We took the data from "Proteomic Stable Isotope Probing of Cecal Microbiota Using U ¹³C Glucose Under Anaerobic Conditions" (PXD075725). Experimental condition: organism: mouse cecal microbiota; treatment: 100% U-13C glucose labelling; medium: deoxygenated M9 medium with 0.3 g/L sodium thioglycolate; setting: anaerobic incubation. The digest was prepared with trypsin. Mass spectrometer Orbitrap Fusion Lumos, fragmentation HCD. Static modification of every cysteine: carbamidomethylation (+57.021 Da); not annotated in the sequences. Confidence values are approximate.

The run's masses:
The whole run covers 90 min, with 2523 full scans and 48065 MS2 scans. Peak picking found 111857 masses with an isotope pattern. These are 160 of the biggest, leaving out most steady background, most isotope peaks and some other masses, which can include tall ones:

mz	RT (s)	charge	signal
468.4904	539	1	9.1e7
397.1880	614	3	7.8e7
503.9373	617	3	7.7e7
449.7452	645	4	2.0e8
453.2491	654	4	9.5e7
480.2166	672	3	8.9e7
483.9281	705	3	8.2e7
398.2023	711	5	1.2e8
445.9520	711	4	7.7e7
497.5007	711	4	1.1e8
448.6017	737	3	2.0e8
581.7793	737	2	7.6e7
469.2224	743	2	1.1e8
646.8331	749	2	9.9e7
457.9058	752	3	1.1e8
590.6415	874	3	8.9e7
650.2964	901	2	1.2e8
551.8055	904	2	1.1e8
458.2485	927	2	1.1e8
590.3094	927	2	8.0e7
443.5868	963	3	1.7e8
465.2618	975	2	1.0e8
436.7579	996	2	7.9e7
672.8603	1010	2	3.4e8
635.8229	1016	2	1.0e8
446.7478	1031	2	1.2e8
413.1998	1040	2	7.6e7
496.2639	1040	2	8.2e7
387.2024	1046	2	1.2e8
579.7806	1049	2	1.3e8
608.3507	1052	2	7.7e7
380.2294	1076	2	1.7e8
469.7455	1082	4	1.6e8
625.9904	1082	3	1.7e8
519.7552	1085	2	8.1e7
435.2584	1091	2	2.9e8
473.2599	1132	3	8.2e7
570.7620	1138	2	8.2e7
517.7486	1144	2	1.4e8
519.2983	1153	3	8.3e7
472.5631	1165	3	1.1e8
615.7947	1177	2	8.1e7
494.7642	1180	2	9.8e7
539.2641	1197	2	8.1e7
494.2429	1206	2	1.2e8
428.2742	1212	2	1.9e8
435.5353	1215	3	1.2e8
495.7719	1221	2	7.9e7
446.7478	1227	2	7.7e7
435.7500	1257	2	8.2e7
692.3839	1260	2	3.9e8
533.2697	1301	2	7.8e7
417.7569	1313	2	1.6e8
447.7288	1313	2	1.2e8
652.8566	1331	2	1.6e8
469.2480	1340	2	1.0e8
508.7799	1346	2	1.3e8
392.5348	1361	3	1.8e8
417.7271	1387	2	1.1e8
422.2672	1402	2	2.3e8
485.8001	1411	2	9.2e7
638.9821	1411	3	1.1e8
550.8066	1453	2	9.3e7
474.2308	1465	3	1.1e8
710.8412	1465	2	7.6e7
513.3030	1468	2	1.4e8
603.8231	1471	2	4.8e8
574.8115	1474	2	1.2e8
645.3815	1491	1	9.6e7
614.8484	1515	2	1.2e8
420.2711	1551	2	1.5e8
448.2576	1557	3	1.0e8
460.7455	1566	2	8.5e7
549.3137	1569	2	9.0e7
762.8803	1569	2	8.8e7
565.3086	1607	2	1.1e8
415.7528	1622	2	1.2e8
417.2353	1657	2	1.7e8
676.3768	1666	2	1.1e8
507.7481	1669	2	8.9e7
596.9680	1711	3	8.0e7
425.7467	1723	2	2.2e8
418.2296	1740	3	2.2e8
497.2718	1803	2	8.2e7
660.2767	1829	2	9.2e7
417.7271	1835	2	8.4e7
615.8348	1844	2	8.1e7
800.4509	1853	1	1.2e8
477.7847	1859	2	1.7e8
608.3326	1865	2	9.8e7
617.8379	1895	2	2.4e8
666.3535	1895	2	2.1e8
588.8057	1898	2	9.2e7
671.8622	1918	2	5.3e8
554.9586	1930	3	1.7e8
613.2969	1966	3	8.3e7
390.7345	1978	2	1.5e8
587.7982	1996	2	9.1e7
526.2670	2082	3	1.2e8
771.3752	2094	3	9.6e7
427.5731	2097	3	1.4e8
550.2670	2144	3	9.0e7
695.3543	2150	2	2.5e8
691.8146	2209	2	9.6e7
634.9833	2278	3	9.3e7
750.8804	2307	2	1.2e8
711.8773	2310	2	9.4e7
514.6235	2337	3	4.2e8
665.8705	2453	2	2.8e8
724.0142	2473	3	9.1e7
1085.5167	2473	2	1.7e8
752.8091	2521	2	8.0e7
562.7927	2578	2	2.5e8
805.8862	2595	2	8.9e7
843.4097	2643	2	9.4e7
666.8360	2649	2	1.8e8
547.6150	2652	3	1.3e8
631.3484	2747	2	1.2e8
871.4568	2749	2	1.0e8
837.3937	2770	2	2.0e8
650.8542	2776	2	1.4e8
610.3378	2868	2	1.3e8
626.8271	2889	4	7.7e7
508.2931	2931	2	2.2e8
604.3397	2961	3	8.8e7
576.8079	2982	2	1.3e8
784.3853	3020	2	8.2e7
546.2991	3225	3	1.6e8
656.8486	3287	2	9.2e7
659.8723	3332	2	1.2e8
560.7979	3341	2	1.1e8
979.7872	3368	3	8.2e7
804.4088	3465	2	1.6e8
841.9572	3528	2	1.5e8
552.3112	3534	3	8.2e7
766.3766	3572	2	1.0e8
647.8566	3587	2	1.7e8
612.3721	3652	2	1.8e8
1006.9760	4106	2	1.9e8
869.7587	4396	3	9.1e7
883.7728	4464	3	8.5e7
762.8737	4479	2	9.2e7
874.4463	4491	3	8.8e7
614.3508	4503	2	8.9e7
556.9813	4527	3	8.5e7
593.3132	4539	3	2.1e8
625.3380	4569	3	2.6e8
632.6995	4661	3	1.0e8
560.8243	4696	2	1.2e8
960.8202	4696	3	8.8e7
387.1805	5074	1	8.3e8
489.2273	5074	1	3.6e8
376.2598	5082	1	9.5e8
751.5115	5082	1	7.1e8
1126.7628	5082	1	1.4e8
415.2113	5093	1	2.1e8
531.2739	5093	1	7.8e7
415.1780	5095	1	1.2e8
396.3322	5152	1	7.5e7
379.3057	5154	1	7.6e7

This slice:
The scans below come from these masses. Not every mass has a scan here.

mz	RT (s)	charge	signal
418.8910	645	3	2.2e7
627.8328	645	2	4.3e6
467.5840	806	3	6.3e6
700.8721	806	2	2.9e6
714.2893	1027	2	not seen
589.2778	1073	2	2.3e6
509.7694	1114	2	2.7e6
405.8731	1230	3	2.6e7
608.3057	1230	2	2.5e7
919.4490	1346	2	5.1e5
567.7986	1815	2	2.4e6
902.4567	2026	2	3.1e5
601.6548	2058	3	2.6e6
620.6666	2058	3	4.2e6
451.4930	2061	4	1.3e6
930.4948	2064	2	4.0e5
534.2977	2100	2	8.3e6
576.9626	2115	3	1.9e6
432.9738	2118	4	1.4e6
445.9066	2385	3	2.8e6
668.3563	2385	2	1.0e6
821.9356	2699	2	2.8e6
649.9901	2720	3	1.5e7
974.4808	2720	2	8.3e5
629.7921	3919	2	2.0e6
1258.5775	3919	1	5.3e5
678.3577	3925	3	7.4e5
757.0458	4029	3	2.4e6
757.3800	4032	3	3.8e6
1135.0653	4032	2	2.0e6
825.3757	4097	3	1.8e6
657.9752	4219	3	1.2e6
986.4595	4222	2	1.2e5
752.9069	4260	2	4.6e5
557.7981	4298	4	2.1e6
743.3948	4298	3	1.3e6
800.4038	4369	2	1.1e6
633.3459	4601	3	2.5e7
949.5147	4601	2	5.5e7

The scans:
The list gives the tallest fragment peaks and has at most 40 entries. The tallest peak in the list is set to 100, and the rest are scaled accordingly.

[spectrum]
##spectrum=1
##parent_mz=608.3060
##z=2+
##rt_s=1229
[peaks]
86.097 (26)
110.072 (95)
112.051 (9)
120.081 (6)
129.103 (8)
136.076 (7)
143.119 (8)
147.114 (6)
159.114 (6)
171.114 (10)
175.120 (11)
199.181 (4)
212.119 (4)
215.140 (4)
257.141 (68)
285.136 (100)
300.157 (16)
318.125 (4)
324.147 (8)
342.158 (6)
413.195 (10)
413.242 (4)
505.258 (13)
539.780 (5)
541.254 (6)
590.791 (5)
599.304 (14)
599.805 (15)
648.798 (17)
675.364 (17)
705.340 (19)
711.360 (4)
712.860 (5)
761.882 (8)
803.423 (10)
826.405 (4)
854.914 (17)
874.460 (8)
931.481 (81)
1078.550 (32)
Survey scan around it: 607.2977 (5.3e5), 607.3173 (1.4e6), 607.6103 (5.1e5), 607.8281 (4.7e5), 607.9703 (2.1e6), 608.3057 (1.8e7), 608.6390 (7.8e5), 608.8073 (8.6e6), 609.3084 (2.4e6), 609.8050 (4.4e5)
What each peak is: immonium L/I (86.097), immonium H (110.072), immonium F (120.081), GI-CO internal (143.119), GI internal (171.114), y1 (175.120), a2 (257.141), b2 (285.136), y2-NH3 (318.125), b3-H2O (324.147), b3 (342.158), b4 (413.195), y4 (505.258), y10++ (539.780), b5 (541.254), precursor-H2O++ (599.304), precursor-H2O++ 13C (599.805), y6 (675.364), b7 (711.360), y7 (803.423), y8 (874.460), y9 (931.481), y10 (1078.550)
Proposed peptide: HFGAQGIGLCR - 99%

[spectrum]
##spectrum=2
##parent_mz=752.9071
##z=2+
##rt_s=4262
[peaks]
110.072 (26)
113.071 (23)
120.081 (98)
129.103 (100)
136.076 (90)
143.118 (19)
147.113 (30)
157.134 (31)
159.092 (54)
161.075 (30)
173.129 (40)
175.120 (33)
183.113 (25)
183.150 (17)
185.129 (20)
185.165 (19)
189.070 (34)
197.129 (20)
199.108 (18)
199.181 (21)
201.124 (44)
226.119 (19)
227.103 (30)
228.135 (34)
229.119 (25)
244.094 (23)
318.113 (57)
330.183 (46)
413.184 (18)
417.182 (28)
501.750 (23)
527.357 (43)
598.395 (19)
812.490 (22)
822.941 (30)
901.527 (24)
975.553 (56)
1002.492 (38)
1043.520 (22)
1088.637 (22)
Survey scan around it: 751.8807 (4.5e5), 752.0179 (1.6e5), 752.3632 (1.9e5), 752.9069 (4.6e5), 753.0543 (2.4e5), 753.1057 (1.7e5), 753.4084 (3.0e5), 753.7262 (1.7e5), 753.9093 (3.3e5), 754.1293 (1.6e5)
What each peak is: y1-H2O (129.103), immonium Y (136.076), y1 (147.113), a2 (161.075), b2 (189.070), b3 (318.113), b4 (417.182), y5 (527.357), y6 (598.395), y8 (812.490), y9 (975.553), y10 (1088.637)
Proposed peptide: GMEVIYDVAPAVLK - 99%

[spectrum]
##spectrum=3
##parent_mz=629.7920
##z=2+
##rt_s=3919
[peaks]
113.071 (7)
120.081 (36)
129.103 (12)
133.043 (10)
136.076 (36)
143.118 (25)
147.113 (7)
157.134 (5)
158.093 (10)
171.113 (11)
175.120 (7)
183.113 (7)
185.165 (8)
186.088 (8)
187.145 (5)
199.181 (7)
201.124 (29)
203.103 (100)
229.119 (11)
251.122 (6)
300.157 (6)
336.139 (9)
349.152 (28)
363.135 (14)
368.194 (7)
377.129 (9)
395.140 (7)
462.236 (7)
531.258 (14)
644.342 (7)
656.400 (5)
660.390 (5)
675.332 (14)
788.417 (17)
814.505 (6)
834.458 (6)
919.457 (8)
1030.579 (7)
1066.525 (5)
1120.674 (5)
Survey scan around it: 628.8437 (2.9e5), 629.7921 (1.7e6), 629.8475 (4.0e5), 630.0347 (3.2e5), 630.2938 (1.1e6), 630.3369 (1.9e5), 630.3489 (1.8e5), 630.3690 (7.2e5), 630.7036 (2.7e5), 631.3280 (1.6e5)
What each peak is: immonium F (120.081), immonium C(cam) (133.043), immonium Y (136.076), a2 (158.093), IS-H2O internal (183.113), b2 (186.088), IS internal (201.124), y2 (203.103), b3 (349.152), y3 (363.135), FSC-H2O internal (377.129), FSC internal (395.140), b4 (462.236), b5-H2O (531.258), b6-H2O (644.342)
Proposed peptide: NAYISIFSCPS - 99%

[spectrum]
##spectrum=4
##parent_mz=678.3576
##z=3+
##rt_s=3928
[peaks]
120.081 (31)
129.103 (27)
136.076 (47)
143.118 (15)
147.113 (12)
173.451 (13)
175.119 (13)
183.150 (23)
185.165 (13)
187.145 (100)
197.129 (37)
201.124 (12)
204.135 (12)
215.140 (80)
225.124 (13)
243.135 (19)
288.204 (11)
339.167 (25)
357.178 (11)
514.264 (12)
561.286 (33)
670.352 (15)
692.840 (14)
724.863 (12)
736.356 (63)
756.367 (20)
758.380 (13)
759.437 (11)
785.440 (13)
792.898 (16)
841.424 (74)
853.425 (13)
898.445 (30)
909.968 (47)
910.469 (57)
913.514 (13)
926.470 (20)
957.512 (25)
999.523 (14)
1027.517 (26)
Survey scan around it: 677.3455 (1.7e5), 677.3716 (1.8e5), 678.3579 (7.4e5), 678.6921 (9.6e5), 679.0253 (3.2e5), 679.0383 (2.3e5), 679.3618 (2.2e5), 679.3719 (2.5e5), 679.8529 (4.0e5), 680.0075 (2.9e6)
What each peak is: y1-H2O (129.103), immonium Y (136.076), y1 (147.113), a2 (187.145), b2-H2O (197.129), y2 (204.135), b2 (215.140), y12++ (724.863), y7 (785.440), y15++ (853.425), y16++ (909.968), y16++ 13C (910.469), y17-H2O++ (957.512)
Proposed peptide: TILSGIHAYYEPE[Methyl]ELVGK - 20% / TILSGIHAYYEPEE[Methyl]LVGK - 20%
Too few site-determining ions to place the modification firmly.

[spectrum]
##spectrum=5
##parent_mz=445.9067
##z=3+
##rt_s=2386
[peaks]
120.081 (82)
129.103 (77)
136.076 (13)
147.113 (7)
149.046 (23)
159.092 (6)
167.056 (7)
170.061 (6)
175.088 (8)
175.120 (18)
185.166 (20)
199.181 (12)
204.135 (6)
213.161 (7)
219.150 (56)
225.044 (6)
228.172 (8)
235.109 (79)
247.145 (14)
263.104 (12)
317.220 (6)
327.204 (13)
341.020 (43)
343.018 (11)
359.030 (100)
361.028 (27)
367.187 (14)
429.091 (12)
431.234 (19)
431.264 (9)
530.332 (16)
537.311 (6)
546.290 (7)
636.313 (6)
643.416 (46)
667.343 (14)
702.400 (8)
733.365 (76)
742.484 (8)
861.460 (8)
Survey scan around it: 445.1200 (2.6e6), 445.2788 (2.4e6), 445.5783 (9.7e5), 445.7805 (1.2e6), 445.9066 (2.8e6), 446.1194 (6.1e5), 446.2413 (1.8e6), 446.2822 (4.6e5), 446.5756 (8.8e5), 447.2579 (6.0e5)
What each peak is: immonium F (120.081), y1 (175.120), a2 (235.109), b2 (263.104), y6++ (367.187), y7++ (431.234), y9++ (537.311), y5 (636.313), y6 (733.365), y7 (861.460)
Proposed peptide: DFIVKPFQADR - 99%

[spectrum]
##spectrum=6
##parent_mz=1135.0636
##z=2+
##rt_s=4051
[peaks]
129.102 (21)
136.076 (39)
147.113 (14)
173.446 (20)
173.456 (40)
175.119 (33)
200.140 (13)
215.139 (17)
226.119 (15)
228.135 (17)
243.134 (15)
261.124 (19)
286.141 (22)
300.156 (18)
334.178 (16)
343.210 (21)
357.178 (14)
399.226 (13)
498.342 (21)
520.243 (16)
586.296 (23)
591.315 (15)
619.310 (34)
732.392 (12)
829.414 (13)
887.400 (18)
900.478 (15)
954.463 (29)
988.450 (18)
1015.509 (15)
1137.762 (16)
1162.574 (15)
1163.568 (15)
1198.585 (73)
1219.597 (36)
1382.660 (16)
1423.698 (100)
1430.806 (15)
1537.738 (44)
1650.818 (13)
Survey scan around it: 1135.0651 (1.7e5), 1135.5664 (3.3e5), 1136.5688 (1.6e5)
What each peak is: a2 (129.102), immonium Y (136.076), y1 (175.119), IN-CO internal (200.140), LT internal (215.139), PQ internal (226.119), IN internal (228.135), EL internal (243.134), b3 (286.141), GEL internal (300.156), LGY internal (334.178), y3 (343.210), GELG internal (357.178), b4 (399.226), y5 (586.296), a6 (591.315), b6 (619.310), b7 (732.392), b8-NH3 (829.414), y7 (887.400), y8 (988.450), y10 (1198.585), y12 (1423.698), y13 (1537.738), y14 (1650.818)
Proposed peptide: VGELGYINPQPLTWDNEPAR - 99%

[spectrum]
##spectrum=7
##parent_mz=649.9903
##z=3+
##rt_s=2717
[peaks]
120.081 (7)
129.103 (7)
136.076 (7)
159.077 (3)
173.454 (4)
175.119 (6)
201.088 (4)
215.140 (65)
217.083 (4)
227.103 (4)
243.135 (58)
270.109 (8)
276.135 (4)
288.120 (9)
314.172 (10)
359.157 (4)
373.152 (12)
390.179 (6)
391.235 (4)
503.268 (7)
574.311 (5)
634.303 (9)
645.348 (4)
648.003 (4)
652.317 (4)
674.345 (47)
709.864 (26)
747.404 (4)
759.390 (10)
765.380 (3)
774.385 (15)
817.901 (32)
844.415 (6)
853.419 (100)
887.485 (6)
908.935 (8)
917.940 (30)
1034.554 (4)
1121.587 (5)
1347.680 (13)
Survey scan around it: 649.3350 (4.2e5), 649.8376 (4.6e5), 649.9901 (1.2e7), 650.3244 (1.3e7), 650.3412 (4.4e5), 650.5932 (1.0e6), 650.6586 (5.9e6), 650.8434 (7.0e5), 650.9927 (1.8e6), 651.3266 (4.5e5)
What each peak is: immonium F (120.081), AS internal (159.077), y1 (175.119), EA internal (201.088), a2 (215.140), SE internal (217.083), PE internal (227.103), b2 (243.135), EAS-H2O internal (270.109), EAS internal (288.120), b3 (314.172), ASEA internal (359.157), y4 (503.268), y5 (574.311), y6 (645.348), b12++ (652.317), y12++ (674.345), y13++ (709.864), y7 (759.390), y14-H2O++ (765.380), y14++ (774.385), y15++ (817.901), y16-H2O++ (844.415), y16++ (853.419), y8 (887.485), y17-H2O++ (908.935), y17++ (917.940), y9 (1034.554), y10 (1121.587), y12 (1347.680)
Proposed peptide: IEASEAPESFKNAAAAWR - 99%

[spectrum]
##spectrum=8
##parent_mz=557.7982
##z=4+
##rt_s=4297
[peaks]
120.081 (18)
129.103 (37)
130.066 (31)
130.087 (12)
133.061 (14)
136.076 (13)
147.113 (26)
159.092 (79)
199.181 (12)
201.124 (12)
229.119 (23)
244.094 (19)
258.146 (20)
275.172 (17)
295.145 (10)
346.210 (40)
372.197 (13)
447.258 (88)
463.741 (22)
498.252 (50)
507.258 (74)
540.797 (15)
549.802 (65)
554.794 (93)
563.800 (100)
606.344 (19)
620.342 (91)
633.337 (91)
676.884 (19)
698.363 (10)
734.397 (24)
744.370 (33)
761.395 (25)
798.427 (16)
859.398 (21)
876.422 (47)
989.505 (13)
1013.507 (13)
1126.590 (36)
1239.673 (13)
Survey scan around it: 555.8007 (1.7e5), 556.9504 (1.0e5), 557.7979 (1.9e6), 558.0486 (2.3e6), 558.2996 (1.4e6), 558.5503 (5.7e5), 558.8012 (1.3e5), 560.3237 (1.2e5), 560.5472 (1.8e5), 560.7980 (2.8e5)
What each peak is: immonium F (120.081), y1-H2O (129.103), y1-NH3 (130.087), y1 (147.113), immonium W (159.092), SI internal (201.124), ID internal (229.119), DQ internal (244.094), y2-NH3 (258.146), y2 (275.172), y3 (346.210), y6-H2O++ (372.197), y4 (447.258), b8++ (463.741), b9-H2O++ (498.252), b9++ (507.258), b10-H2O++ (554.794), b10++ (563.800), b11++ (620.342), y5 (633.337), b12++ (676.884), b6 (698.363), b13++ (734.397), y6-NH3 (744.370), y6 (761.395), b14++ (798.427), y7-NH3 (859.398), y7 (876.422), y8 (989.505), b9 (1013.507), b10 (1126.590), b11 (1239.673)
Proposed peptide: KIDGFHVESIILDQWTAQK - 99%

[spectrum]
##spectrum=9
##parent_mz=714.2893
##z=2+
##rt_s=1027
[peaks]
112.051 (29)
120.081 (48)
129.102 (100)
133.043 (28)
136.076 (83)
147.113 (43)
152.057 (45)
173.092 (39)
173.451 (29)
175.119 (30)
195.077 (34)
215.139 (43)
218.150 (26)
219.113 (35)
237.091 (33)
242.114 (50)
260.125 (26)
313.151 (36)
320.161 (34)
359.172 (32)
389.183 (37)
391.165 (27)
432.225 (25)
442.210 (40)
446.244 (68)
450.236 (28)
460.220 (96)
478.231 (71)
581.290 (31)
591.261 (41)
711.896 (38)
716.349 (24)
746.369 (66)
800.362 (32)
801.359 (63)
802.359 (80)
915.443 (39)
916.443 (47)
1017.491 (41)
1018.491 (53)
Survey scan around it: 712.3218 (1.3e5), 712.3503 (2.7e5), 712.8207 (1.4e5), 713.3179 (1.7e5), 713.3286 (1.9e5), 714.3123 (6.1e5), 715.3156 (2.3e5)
What each peak is: nothing assigned
Proposed peptide: no reliable match

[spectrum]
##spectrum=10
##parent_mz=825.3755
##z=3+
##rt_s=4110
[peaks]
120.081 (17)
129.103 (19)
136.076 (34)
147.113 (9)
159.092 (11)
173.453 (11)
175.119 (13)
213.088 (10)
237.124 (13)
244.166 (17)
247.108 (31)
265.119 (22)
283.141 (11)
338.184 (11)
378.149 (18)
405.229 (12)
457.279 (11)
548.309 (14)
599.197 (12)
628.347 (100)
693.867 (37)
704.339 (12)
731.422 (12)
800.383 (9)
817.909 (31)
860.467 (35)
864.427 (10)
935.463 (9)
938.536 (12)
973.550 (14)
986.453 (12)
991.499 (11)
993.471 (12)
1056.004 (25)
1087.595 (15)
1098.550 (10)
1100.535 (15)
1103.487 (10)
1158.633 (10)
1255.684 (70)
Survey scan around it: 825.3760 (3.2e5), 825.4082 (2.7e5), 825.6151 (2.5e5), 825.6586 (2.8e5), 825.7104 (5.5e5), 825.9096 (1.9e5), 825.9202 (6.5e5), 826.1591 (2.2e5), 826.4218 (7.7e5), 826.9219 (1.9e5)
What each peak is: immonium Y (136.076), y1 (175.119), b2 (213.088), y2 (338.184), y16++ (935.463)
Proposed peptide: DPNYDCTSSGEALLQEIKDYR - 60%

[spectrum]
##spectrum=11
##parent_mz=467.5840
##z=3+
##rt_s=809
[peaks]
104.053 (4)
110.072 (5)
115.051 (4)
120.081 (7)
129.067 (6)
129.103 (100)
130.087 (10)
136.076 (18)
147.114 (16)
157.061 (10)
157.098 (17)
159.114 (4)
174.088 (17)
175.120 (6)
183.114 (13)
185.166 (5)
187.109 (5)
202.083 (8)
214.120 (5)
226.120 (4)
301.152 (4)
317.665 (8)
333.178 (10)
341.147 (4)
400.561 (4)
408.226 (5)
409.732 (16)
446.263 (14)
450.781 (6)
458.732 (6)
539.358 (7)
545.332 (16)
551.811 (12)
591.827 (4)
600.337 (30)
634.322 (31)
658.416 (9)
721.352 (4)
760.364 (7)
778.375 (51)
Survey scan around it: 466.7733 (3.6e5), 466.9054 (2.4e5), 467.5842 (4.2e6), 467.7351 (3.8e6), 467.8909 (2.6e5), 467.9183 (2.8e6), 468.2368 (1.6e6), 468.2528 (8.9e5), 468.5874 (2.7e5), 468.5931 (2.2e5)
What each peak is: y1-H2O (129.103), y1-NH3 (130.087), y1 (147.114), a2 (174.088), b2 (202.083), y3 (333.178), y11+++ (400.561), y4 (446.263), y8++ (450.781), y5 (545.332), y10++ (551.811), y11-NH3++ (591.827), y11++ (600.337), y6 (658.416)
Proposed peptide: NSPSDNKIVLGEK - 99%

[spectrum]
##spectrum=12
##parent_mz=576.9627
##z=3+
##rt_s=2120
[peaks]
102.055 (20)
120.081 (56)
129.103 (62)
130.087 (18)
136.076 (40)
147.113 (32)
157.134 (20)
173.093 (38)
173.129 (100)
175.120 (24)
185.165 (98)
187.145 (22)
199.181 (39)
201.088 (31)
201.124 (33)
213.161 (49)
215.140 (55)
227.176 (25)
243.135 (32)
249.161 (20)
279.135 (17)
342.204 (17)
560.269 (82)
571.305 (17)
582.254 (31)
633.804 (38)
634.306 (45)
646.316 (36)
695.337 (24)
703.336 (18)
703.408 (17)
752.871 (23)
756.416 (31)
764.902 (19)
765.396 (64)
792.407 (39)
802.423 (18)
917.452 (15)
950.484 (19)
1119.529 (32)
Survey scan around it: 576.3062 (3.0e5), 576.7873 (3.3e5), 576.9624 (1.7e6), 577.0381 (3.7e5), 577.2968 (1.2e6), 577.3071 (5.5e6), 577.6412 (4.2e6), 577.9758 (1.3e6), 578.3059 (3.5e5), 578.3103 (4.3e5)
What each peak is: immonium E (102.055), immonium F (120.081), a2 (173.093), y1 (175.120), b2 (201.088), b5 (571.305), y6 (756.416), y12++ (764.902)
Proposed peptide: AEIEKIECPSLFHR - 90%

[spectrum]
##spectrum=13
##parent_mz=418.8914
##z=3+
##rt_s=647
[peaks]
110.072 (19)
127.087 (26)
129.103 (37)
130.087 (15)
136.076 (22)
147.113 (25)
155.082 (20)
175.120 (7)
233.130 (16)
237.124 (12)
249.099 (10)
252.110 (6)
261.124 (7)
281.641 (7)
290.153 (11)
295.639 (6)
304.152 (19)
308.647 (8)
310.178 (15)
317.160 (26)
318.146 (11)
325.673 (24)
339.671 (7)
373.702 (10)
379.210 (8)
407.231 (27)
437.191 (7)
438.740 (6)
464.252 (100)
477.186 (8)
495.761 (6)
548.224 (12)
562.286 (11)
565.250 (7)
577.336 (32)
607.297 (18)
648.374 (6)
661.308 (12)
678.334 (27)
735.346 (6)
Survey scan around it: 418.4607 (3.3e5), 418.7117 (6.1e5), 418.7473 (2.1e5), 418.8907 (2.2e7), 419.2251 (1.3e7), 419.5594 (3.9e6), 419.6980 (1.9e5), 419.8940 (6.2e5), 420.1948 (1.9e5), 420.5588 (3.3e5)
What each peak is: immonium H (110.072), GP-CO internal (127.087), y1-H2O (129.103), y1-NH3 (130.087), immonium Y (136.076), y1 (147.113), GP internal (155.082), PY-CO internal (233.130), HN internal (252.110), PY internal (261.124), b5-NH3++ (295.639), b5++ (304.152), y2 (310.178), GPY internal (318.146), b6++ (339.671), b3 (379.210), y3 (407.231), HNNA internal (437.191), y4 (464.252), y5 (577.336), b5 (607.297), y6 (648.374), b6-NH3 (661.308), b6 (678.334)
Proposed peptide: IQHNNAIGPYK - 99%

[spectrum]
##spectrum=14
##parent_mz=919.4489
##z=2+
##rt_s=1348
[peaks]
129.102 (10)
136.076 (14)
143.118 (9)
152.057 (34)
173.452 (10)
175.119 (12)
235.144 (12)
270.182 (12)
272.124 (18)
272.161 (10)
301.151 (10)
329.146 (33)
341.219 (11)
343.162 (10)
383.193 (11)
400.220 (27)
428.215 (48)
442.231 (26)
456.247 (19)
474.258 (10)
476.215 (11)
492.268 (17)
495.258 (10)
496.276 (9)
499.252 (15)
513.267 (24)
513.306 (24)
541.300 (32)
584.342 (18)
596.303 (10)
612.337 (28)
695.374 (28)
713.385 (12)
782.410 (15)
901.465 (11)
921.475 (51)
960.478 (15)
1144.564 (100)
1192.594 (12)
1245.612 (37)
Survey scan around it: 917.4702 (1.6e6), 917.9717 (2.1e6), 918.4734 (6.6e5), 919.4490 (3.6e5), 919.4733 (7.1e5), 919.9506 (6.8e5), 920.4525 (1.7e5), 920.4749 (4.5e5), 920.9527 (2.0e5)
What each peak is: nothing assigned
Proposed peptide: no reliable match

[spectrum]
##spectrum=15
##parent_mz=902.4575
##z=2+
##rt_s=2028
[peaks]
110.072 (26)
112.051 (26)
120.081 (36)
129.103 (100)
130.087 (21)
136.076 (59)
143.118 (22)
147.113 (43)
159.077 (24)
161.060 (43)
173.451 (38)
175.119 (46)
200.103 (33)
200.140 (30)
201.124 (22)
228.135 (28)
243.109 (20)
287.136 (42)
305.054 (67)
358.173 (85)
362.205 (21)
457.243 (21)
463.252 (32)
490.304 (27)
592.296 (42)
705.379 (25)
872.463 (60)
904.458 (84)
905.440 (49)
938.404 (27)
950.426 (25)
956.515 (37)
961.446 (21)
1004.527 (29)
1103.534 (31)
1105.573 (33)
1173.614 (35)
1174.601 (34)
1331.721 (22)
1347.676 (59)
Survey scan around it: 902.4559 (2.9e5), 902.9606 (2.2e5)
What each peak is: nothing assigned
Proposed peptide: unassigned

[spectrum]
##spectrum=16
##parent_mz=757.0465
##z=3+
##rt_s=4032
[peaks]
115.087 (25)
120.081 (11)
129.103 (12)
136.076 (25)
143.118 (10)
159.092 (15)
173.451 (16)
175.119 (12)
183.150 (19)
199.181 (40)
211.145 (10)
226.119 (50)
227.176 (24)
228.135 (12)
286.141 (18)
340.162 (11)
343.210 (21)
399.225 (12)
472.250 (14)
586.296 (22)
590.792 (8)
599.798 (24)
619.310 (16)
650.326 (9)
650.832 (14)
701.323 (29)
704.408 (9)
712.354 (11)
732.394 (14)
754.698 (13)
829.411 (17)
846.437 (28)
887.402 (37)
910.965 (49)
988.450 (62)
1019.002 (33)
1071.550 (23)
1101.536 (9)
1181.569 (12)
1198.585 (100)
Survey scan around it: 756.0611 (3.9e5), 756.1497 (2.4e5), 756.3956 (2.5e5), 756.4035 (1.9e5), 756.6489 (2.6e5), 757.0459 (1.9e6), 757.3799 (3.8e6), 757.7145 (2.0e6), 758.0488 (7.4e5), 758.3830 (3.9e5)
Same neutral mass as scan 6, at another charge and at about the same time. Recurring here: scan 6's b6, b7, y1, y3, y5, y7, y8 and y10.
What each peak is: a2 (129.103), immonium Y (136.076), immonium W (159.092), y1 (175.119), PL-CO internal (183.150), PL internal (211.145), PQ internal (226.119), IN internal (228.135), b3 (286.141), NPQ internal (340.162), y3 (343.210), b4 (399.225), y4 (472.250), y5 (586.296), y10-H2O++ (590.792), y10++ (599.798), b6 (619.310), y6 (701.323), y12++ (712.354), b7 (732.394), b8-NH3 (829.411), b8 (846.437), y7 (887.402), y8 (988.450), b10 (1071.550), y9 (1101.536), y10-NH3 (1181.569), y10 (1198.585)
Proposed peptide: VGELGYINPQPLTWDNEPAR - 99%

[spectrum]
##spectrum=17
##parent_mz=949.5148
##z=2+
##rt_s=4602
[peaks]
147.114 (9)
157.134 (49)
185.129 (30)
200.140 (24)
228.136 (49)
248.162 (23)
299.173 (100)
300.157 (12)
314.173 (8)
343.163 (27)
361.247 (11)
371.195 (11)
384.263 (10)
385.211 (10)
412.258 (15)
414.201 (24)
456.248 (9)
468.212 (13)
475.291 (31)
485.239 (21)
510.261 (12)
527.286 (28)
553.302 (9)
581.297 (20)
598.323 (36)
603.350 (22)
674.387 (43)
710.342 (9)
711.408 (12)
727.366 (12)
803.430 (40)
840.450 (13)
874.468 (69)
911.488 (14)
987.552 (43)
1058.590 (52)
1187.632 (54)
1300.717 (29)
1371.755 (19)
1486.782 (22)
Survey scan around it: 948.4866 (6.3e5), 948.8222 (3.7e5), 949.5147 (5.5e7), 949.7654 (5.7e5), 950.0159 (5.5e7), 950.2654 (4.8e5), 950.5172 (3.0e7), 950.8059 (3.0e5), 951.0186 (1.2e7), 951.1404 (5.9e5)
What each peak is: y1 (147.114), a2 (157.134), b2 (185.129), IN-CO internal (200.140), IN internal (228.136), y2 (248.162), b3 (299.173), LDA internal (300.157), ALE internal (314.173), NLD internal (343.163), y3 (361.247), a4 (384.263), ALEA internal (385.211), b4 (412.258), NLDA internal (414.201), INLD internal (456.248), y4 (475.291), b5-NH3 (510.261), b5 (527.286), b6-NH3 (581.297), b6 (598.323), y5 (603.350), y6 (674.387), b7 (711.408), y7 (803.430), b8 (840.450), y8 (874.468), b9 (911.488), y9 (987.552), y10 (1058.590), y11 (1187.632), y12 (1300.717), y13 (1371.755), y14 (1486.782)
Proposed peptide: AINLDALEALAEAQNLTK - 99%

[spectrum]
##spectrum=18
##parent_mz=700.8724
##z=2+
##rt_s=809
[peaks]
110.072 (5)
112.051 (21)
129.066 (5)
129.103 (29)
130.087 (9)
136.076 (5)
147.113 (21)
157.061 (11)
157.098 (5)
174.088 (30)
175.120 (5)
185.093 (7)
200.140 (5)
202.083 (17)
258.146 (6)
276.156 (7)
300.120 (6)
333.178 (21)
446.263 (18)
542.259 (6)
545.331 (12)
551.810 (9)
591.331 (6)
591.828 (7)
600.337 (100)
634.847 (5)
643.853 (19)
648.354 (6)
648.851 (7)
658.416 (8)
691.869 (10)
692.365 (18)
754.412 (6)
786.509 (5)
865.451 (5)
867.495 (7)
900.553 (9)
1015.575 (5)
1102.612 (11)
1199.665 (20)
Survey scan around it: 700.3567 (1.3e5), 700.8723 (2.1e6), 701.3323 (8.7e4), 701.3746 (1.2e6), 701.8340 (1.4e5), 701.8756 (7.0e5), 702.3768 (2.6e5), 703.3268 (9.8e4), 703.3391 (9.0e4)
The same neutral mass as scan 11, at another charge and at about the same time. Shared peaks include that scan's b2, y1, y3, y4, y5, y6, y10++ and y11++.
What each peak is: y1-H2O (129.103), y1-NH3 (130.087), y1 (147.113), SP-CO internal (157.098), a2 (174.088), SP internal (185.093), b2 (202.083), y2-H2O (258.146), y2 (276.156), PSD internal (300.120), y3 (333.178), y4 (446.263), PSDNK internal (542.259), y5 (545.331), y10++ (551.810), y11-H2O++ (591.331), y11-NH3++ (591.828), y11++ (600.337), y12-H2O++ (634.847), y12++ (643.853), y6 (658.416), precursor-H2O++ (691.869), precursor-NH3++ (692.365), y7 (786.509), y8 (900.553), y9 (1015.575), y10 (1102.612), y11 (1199.665)
Proposed peptide: NSPSDNKIVLGEK - 99%

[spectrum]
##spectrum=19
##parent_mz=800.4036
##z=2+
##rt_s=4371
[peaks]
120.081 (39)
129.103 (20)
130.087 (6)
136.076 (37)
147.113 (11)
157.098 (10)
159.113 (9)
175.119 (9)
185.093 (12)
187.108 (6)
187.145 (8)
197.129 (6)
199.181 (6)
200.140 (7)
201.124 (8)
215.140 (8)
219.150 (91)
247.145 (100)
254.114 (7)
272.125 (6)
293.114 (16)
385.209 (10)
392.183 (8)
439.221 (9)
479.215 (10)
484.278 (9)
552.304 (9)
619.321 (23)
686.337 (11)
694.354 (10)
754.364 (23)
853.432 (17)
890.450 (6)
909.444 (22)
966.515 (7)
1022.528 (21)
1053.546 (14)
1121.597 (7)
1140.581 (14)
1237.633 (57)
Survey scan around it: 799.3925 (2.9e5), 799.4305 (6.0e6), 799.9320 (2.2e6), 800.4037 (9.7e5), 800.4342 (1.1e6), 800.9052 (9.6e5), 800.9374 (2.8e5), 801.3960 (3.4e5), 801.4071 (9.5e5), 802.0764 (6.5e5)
What each peak is: immonium F (120.081), immonium Y (136.076), a2 (159.113), y1 (175.119), b2 (187.108), VYE internal (392.183), b4 (479.215), y5-H2O (619.321), y6 (694.354), y8 (909.444), y9 (1022.528), y10 (1121.597)
Proposed peptide: SVYEVISQGVESFR - 90%

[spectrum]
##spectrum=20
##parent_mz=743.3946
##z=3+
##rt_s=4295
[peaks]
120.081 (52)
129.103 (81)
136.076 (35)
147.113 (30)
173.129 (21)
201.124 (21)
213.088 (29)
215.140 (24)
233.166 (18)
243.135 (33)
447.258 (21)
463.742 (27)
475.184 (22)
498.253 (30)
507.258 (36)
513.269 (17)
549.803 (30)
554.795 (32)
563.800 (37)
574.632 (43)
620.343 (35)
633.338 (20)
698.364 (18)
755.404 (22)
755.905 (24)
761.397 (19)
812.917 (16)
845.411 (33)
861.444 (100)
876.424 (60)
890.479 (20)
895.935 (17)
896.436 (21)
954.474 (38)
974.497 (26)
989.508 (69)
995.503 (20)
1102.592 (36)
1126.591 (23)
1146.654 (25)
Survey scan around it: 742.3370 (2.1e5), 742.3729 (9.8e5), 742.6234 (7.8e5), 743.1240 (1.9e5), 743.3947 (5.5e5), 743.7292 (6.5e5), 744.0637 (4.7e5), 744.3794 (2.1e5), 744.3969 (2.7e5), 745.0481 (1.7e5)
The same neutral mass as scan 8, at another charge and at about the same time. Shared peaks include that scan's b10++, b11++, y1, y4, y5, y6, y7 and y8.
What each peak is: immonium F (120.081), y1-H2O (129.103), y1 (147.113), SI-CO internal (173.129), SI internal (201.124), y4 (447.258), b8++ (463.742), b9-H2O++ (498.253), b9++ (507.258), b10-H2O++ (554.795), b10++ (563.800), b11++ (620.343), y5 (633.338), b6 (698.364), y6 (761.397), y7 (876.424), y8 (989.508), b9-H2O (995.503), y9 (1102.592), b10 (1126.591)
Proposed peptide: KIDGFHVESIILDQWTAQK - 99%

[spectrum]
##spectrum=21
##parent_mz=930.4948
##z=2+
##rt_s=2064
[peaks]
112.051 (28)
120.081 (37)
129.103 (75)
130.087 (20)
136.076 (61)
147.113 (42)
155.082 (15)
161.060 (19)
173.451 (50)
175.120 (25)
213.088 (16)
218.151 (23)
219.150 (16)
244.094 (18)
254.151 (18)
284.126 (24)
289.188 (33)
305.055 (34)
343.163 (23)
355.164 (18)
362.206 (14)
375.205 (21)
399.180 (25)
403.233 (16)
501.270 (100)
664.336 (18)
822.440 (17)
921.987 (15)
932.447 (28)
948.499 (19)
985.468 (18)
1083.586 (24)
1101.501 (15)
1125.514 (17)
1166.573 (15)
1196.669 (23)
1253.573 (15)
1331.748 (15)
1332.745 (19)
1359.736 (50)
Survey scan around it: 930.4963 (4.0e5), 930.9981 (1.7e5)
What each peak is: y1-H2O (129.103), y1-NH3 (130.087), immonium Y (136.076), y1 (147.113), y2 (218.151), PDA internal (284.126), y3 (289.188), PDAA internal (355.164), y5 (501.270), y6 (664.336), precursor-NH3++ (921.987), b10 (1083.586), b11 (1196.669), b12 (1359.736)
Proposed peptide: LLREQGVSAELYPDAAK - 90%

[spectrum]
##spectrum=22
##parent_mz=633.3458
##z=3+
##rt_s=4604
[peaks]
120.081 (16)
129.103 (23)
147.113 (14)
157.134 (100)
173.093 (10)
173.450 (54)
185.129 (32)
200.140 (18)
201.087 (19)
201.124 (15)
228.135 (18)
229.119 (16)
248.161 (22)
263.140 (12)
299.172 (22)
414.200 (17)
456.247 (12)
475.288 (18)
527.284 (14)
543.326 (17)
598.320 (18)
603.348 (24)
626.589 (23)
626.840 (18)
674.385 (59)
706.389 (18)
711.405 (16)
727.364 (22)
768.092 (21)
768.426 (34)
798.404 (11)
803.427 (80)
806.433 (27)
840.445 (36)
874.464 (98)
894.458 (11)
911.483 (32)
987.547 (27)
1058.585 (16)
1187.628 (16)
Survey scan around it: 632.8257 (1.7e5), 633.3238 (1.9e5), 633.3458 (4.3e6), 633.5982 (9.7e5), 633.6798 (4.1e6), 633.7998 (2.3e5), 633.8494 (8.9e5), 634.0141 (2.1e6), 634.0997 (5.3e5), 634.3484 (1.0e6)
Same neutral mass as scan 17, in a different charge state and at about the same time. The peaks in common include scan 17's y4, y5, y6, y7, y8, y9, y10 and y11.
What each peak is: y1-H2O (129.103), y1 (147.113), a2 (157.134), EA-CO internal (173.093), b2 (185.129), IN-CO internal (200.140), EA internal (201.087), LD-CO internal (201.124), IN internal (228.135), LD internal (229.119), y2 (248.161), b3 (299.172), NLDA internal (414.200), INLD internal (456.247), y4 (475.288), b5 (527.284), b6 (598.320), y5 (603.348), y6 (674.385), b7 (711.405), y7 (803.427), b8 (840.445), y8 (874.464), b9-NH3 (894.458), b9 (911.483), y9 (987.547), y10 (1058.585), y11 (1187.628)
Proposed peptide: AINLDALEALAEAQNLTK - 99%

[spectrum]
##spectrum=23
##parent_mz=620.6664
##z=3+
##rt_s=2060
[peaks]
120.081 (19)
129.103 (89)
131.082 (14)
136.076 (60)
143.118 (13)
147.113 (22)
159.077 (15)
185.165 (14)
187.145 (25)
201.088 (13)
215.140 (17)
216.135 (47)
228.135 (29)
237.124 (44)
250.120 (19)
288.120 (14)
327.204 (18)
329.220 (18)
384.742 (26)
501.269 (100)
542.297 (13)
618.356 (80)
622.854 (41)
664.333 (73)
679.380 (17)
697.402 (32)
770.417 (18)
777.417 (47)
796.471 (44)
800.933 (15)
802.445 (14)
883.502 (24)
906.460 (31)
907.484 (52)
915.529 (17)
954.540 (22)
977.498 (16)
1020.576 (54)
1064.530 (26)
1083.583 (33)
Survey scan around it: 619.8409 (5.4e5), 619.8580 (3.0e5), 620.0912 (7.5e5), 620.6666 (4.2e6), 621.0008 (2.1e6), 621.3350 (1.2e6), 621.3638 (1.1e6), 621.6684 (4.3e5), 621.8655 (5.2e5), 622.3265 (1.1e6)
The same neutral mass as scan 21, at another charge and at about the same time. Shared peaks include that scan's b10, y1, y5 and y6.
What each peak is: y1-H2O (129.103), SA-CO internal (131.082), immonium Y (136.076), y1 (147.113), SA internal (159.077), AE internal (201.088), SAE internal (288.120), y5 (501.269), b10++ (542.297), y6 (664.333), b6 (697.402), y7 (777.417), b7 (796.471), b8 (883.502), y8 (906.460), b9 (954.540), y9 (977.498), y10 (1064.530), b10 (1083.583)
Proposed peptide: LLREQGVSAELYPDAAK - 99%

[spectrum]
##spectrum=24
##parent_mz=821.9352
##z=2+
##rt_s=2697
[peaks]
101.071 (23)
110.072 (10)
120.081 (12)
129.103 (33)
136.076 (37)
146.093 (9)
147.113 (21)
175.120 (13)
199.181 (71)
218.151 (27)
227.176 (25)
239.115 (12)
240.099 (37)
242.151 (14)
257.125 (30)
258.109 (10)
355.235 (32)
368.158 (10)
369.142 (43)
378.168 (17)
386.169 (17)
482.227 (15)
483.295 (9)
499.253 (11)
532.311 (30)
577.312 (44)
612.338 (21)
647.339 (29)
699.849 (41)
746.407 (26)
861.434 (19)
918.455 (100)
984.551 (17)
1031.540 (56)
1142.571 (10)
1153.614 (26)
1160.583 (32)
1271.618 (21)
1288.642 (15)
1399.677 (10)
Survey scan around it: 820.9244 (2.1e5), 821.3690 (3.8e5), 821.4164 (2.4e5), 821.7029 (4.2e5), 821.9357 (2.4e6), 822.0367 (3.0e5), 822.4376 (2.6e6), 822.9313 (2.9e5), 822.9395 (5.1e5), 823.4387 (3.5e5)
What each peak is: immonium Q (101.071), y1-H2O (129.103), y1 (147.113), a2 (199.181), y2 (218.151), b2 (227.176), QE-H2O internal (240.099), IQ internal (242.151), QQ internal (257.125), QE internal (258.109), b3 (355.235), QQE-H2O internal (368.158), QQE internal (386.169), b4 (483.295), IQQE internal (499.253), y5 (532.311), b5 (612.338), y6 (647.339), y13-H2O++ (699.849), y7 (746.407), y8 (861.434), y9 (918.455), y10 (1031.540), y11-H2O (1142.571), y11 (1160.583), y12-NH3 (1271.618), y12 (1288.642), y13-NH3 (1399.677)
Proposed peptide: LIQQELGDVDSNIAK - 99%

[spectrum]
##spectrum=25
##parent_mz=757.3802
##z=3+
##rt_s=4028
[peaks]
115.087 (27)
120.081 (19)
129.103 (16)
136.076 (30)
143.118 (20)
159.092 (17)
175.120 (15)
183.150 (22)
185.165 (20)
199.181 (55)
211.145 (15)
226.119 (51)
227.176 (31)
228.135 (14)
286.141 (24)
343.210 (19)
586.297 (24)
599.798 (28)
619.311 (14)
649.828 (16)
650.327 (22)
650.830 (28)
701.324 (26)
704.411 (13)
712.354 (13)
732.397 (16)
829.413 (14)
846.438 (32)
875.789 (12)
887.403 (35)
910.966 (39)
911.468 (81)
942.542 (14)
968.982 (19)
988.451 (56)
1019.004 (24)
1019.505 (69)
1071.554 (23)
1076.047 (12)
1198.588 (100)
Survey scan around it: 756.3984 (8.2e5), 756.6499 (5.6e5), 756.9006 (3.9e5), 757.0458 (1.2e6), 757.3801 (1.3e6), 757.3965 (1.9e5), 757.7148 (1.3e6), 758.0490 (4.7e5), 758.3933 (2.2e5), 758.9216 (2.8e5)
What each peak is: a2 (129.103), immonium Y (136.076), immonium W (159.092), y1 (175.120), PL-CO internal (183.150), PL internal (211.145), PQ internal (226.119), IN internal (228.135), b3 (286.141), y3 (343.210), y5 (586.297), y10++ (599.798), b6 (619.311), y6 (701.324), y12++ (712.354), b7 (732.397), b8-NH3 (829.413), b8 (846.438), y7 (887.403), y8 (988.451), b10 (1071.554), y10 (1198.588)
Proposed peptide: VGELGYINPQPLTWDNEPAR selected as M+1 - 99%

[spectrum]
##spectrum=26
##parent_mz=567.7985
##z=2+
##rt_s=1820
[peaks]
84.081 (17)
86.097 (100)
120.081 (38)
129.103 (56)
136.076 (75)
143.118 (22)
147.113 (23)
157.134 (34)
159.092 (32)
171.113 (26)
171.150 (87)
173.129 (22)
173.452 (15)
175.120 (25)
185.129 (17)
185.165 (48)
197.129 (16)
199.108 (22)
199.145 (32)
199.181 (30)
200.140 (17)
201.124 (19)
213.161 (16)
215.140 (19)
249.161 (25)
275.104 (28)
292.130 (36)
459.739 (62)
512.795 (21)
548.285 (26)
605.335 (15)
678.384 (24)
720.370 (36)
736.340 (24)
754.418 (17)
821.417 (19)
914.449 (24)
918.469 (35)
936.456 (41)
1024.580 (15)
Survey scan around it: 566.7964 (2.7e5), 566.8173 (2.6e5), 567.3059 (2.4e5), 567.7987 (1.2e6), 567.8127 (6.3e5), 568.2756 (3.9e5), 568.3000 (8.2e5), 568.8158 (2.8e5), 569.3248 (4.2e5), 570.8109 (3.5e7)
What each peak is: immonium L/I (86.097), immonium F (120.081), a2 (171.150), y1 (175.120), b2 (199.145), y6 (736.340), y8 (936.456)
Proposed peptide: VVSLFNEGNR - 90%

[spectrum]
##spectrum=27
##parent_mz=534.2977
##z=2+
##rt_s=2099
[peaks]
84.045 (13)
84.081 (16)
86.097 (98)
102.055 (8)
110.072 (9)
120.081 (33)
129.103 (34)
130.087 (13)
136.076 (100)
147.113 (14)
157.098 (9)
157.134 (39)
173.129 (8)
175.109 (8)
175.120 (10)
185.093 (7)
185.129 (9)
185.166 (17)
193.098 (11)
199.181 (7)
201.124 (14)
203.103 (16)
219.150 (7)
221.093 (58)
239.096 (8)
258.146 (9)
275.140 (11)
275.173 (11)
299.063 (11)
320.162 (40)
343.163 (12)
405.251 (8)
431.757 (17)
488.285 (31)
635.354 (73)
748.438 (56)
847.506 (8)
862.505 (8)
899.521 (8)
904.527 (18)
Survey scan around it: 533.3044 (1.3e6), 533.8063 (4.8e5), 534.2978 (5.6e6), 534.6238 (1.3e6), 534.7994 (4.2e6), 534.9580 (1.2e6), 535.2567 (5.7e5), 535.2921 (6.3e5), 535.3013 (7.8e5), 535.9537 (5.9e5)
What each peak is: immonium Q-NH3 (84.045), immonium K-NH3 (84.081), immonium L/I (86.097), immonium F (120.081), y1-H2O (129.103), y1-NH3 (130.087), immonium Y (136.076), y1 (147.113), GV internal (157.098), a2 (193.098), b2 (221.093), y2-NH3 (258.146), y2 (275.173), b3 (320.162), y5 (488.285), y6 (635.354), y7 (748.438), y8 (847.506), y9 (904.527)
Proposed peptide: YGVIFGGVQK - 99%

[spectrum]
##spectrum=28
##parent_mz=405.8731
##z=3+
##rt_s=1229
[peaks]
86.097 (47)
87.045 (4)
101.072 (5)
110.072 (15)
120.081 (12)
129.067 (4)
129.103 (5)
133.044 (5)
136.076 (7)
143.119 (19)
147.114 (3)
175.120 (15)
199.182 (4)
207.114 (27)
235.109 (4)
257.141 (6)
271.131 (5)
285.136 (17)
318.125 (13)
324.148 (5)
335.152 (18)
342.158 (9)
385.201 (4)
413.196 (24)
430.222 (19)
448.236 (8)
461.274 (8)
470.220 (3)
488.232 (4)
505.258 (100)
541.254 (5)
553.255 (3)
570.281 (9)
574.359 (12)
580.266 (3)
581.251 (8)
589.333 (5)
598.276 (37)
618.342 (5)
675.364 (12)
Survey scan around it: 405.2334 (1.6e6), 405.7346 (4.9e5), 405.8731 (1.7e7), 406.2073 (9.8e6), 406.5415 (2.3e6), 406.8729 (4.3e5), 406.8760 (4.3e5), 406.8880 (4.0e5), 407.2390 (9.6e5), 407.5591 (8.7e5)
The same neutral mass as scan 1, in a different charge state and at about the same time. Shared peaks include scan 1's b2, b3, b4, b5, y1, y4 and y6.
What each peak is: immonium L/I (86.097), immonium Q (101.072), immonium H (110.072), immonium F (120.081), GA internal (129.067), immonium C(cam) (133.044), y1 (175.120), a2 (257.141), b5++ (271.131), b2 (285.136), y2-NH3 (318.125), b3-H2O (324.148), y2 (335.152), b3 (342.158), a4 (385.201), b4 (413.196), y3-H2O (430.222), y3 (448.236), y4-NH3 (488.232), y4 (505.258), b5 (541.254), a6 (570.281), b6-H2O (580.266), b6-NH3 (581.251), b6 (598.276), y5 (618.342), y6 (675.364)
Proposed peptide: HFGAQGIGLCR - 99%

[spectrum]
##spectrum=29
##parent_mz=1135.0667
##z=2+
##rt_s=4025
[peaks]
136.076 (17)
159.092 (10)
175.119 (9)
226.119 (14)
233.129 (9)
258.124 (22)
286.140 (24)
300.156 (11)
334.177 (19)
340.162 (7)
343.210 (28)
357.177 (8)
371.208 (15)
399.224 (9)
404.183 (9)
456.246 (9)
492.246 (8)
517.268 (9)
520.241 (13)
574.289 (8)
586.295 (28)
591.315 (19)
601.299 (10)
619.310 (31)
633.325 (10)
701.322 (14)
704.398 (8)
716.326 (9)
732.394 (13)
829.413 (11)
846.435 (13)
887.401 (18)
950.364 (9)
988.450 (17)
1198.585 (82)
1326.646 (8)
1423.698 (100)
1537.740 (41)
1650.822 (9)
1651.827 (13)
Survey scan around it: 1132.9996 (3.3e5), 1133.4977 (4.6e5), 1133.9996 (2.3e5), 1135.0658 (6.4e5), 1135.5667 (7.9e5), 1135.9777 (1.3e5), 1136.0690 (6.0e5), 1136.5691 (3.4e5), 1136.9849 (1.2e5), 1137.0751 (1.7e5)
The same neutral mass as scan 16, at another charge and at about the same time. The peaks in common include scan 16's b8, y1, y3, y5, y6, y7, y8 and y10.
What each peak is: immonium Y (136.076), immonium W (159.092), y1 (175.119), PQ internal (226.119), b3 (286.140), GEL internal (300.156), LGY internal (334.177), NPQ internal (340.162), y3 (343.210), GELG internal (357.177), b4 (399.224), b5 (456.246), y5 (586.295), a6 (591.315), b6-H2O (601.299), b6 (619.310), y6 (701.322), a7 (704.398), b7 (732.394), b8-NH3 (829.413), b8 (846.435), y7 (887.401), y8 (988.450), y10 (1198.585), y11 (1326.646), y12 (1423.698), y13 (1537.740), y14 (1650.822), y14 13C (1651.827)
Proposed peptide: VGELGYINPQPLTWDNEPAR - 99%

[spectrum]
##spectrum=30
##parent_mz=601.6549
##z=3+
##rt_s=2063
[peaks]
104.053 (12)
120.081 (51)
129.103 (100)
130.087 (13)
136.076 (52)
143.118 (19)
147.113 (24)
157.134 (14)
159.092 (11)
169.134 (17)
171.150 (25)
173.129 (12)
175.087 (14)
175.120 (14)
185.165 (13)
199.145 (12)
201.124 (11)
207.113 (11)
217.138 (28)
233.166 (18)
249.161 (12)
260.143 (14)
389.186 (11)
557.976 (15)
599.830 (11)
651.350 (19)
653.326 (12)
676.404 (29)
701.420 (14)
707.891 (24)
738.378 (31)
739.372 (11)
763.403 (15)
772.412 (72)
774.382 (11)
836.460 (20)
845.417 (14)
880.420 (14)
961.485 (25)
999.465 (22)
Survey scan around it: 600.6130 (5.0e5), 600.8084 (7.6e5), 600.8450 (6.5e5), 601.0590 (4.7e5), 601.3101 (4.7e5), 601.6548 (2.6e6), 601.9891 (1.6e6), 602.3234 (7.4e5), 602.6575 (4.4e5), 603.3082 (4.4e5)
What each peak is: immonium M (104.053), y1-H2O (129.103), y1-NH3 (130.087), y1 (147.113), b2 (260.143), b3 (389.186), y14+++ (557.976), y11++ (651.350), y12++ (707.891), y13-H2O++ (763.403), y13++ (772.412), y14++ (836.460)
Proposed peptide: MKELSELEAQRPMIK - 90%

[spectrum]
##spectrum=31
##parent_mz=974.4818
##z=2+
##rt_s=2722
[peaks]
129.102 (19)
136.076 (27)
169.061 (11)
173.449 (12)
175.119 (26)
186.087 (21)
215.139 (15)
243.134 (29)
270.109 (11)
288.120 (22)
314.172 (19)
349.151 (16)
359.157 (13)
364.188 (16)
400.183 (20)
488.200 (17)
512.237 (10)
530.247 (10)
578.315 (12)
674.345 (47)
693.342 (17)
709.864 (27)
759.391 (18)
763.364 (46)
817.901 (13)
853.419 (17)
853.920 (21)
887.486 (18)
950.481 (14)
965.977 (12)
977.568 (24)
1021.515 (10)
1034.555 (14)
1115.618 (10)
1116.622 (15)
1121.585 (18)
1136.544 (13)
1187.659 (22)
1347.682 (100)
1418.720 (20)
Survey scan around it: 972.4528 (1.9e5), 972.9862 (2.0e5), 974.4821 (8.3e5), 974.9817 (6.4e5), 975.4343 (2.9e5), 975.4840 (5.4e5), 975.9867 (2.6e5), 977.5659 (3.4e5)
The same neutral mass as scan 7, in a different charge state and at about the same time. Shared peaks include scan 7's y8, y9, y10, y12, y12++, y13++, y15++ and y16++.
What each peak is: y1 (175.119), NA internal (186.087), a2 (215.139), b2 (243.134), EAS-H2O internal (270.109), EAS internal (288.120), b3 (314.172), ASEA internal (359.157), b5-H2O (512.237), b5 (530.247), y12++ (674.345), y13++ (709.864), y7 (759.391), y15++ (817.901), y16++ (853.419), y16++ 13C (853.920), y8 (887.486), precursor-NH3++ (965.977), y9 (1034.555), y10 (1121.585), y12 (1347.682), y13 (1418.720)
Proposed peptide: IEASEAPESFKNAAAAWR - 99%

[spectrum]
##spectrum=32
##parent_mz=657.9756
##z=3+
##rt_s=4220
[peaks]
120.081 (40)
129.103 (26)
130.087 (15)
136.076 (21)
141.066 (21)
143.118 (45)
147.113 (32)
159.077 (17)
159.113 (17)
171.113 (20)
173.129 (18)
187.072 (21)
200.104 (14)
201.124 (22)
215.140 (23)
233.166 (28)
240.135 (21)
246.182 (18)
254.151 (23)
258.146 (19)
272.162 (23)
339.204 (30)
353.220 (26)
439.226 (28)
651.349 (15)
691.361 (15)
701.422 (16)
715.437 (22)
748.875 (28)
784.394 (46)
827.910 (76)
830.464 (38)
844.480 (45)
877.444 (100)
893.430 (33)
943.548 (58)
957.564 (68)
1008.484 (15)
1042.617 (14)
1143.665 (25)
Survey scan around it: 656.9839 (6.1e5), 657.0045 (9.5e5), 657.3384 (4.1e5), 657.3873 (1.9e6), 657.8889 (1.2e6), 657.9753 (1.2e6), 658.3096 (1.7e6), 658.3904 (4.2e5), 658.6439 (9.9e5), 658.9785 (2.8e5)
What each peak is: immonium F (120.081), y1-H2O (129.103), y1-NH3 (130.087), y1 (147.113), a2 (159.077), b2 (187.072), y2 (246.182), y11++ (691.361), y12++ (748.875), y13++ (784.394), y14++ (827.910), y15++ (893.430)
Proposed peptide: ADMSADEFAENFRELVK - 90%
Likely interfering peptide: GLTVLELNDLVK, 2+, precursor 657.39. Ions: b2 (171.113), b3 (272.162), y6 (701.422), y7 (830.464), y8 (943.548), y9 (1042.617), y10 (1143.665)

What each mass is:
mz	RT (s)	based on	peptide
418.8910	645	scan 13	IQHNNAIGPYK
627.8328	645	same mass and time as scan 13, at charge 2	IQHNNAIGPYK
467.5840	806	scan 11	NSPSDNKIVLGEK
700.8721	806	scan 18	NSPSDNKIVLGEK
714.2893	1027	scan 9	unknown
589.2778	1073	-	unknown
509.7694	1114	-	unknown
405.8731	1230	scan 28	HFGAQGIGLCR
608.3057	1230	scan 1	HFGAQGIGLCR
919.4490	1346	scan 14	unknown
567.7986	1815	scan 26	VVSLFNEGNR
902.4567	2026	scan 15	unknown
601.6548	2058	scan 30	MKELSELEAQRPMIK
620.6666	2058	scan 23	LLREQGVSAELYPDAAK
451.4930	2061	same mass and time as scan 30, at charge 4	MKELSELEAQRPMIK
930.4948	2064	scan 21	LLREQGVSAELYPDAAK
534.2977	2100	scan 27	YGVIFGGVQK
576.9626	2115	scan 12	AEIEKIECPSLFHR
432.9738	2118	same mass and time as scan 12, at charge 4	AEIEKIECPSLFHR
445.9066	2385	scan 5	DFIVKPFQADR
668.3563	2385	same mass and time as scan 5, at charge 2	DFIVKPFQADR
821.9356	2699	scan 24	LIQQELGDVDSNIAK
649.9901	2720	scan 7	IEASEAPESFKNAAAAWR
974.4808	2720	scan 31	IEASEAPESFKNAAAAWR
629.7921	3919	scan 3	NAYISIFSCPS
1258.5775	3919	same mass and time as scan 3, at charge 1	NAYISIFSCPS
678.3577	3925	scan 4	TILSGIHAYYEPE[Methyl]ELVGK (only a guess)
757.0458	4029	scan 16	VGELGYINPQPLTWDNEPAR
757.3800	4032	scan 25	VGELGYINPQPLTWDNEPAR selected as M+1
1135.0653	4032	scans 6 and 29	VGELGYINPQPLTWDNEPAR
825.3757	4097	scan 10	DPNYDCTSSGEALLQEIKDYR (uncertain)
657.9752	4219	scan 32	ADMSADEFAENFRELVK
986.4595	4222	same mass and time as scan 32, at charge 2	ADMSADEFAENFRELVK
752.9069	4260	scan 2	GMEVIYDVAPAVLK
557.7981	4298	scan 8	KIDGFHVESIILDQWTAQK
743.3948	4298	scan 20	KIDGFHVESIILDQWTAQK
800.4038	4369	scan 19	SVYEVISQGVESFR
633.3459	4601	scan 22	AINLDALEALAEAQNLTK
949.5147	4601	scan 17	AINLDALEALAEAQNLTK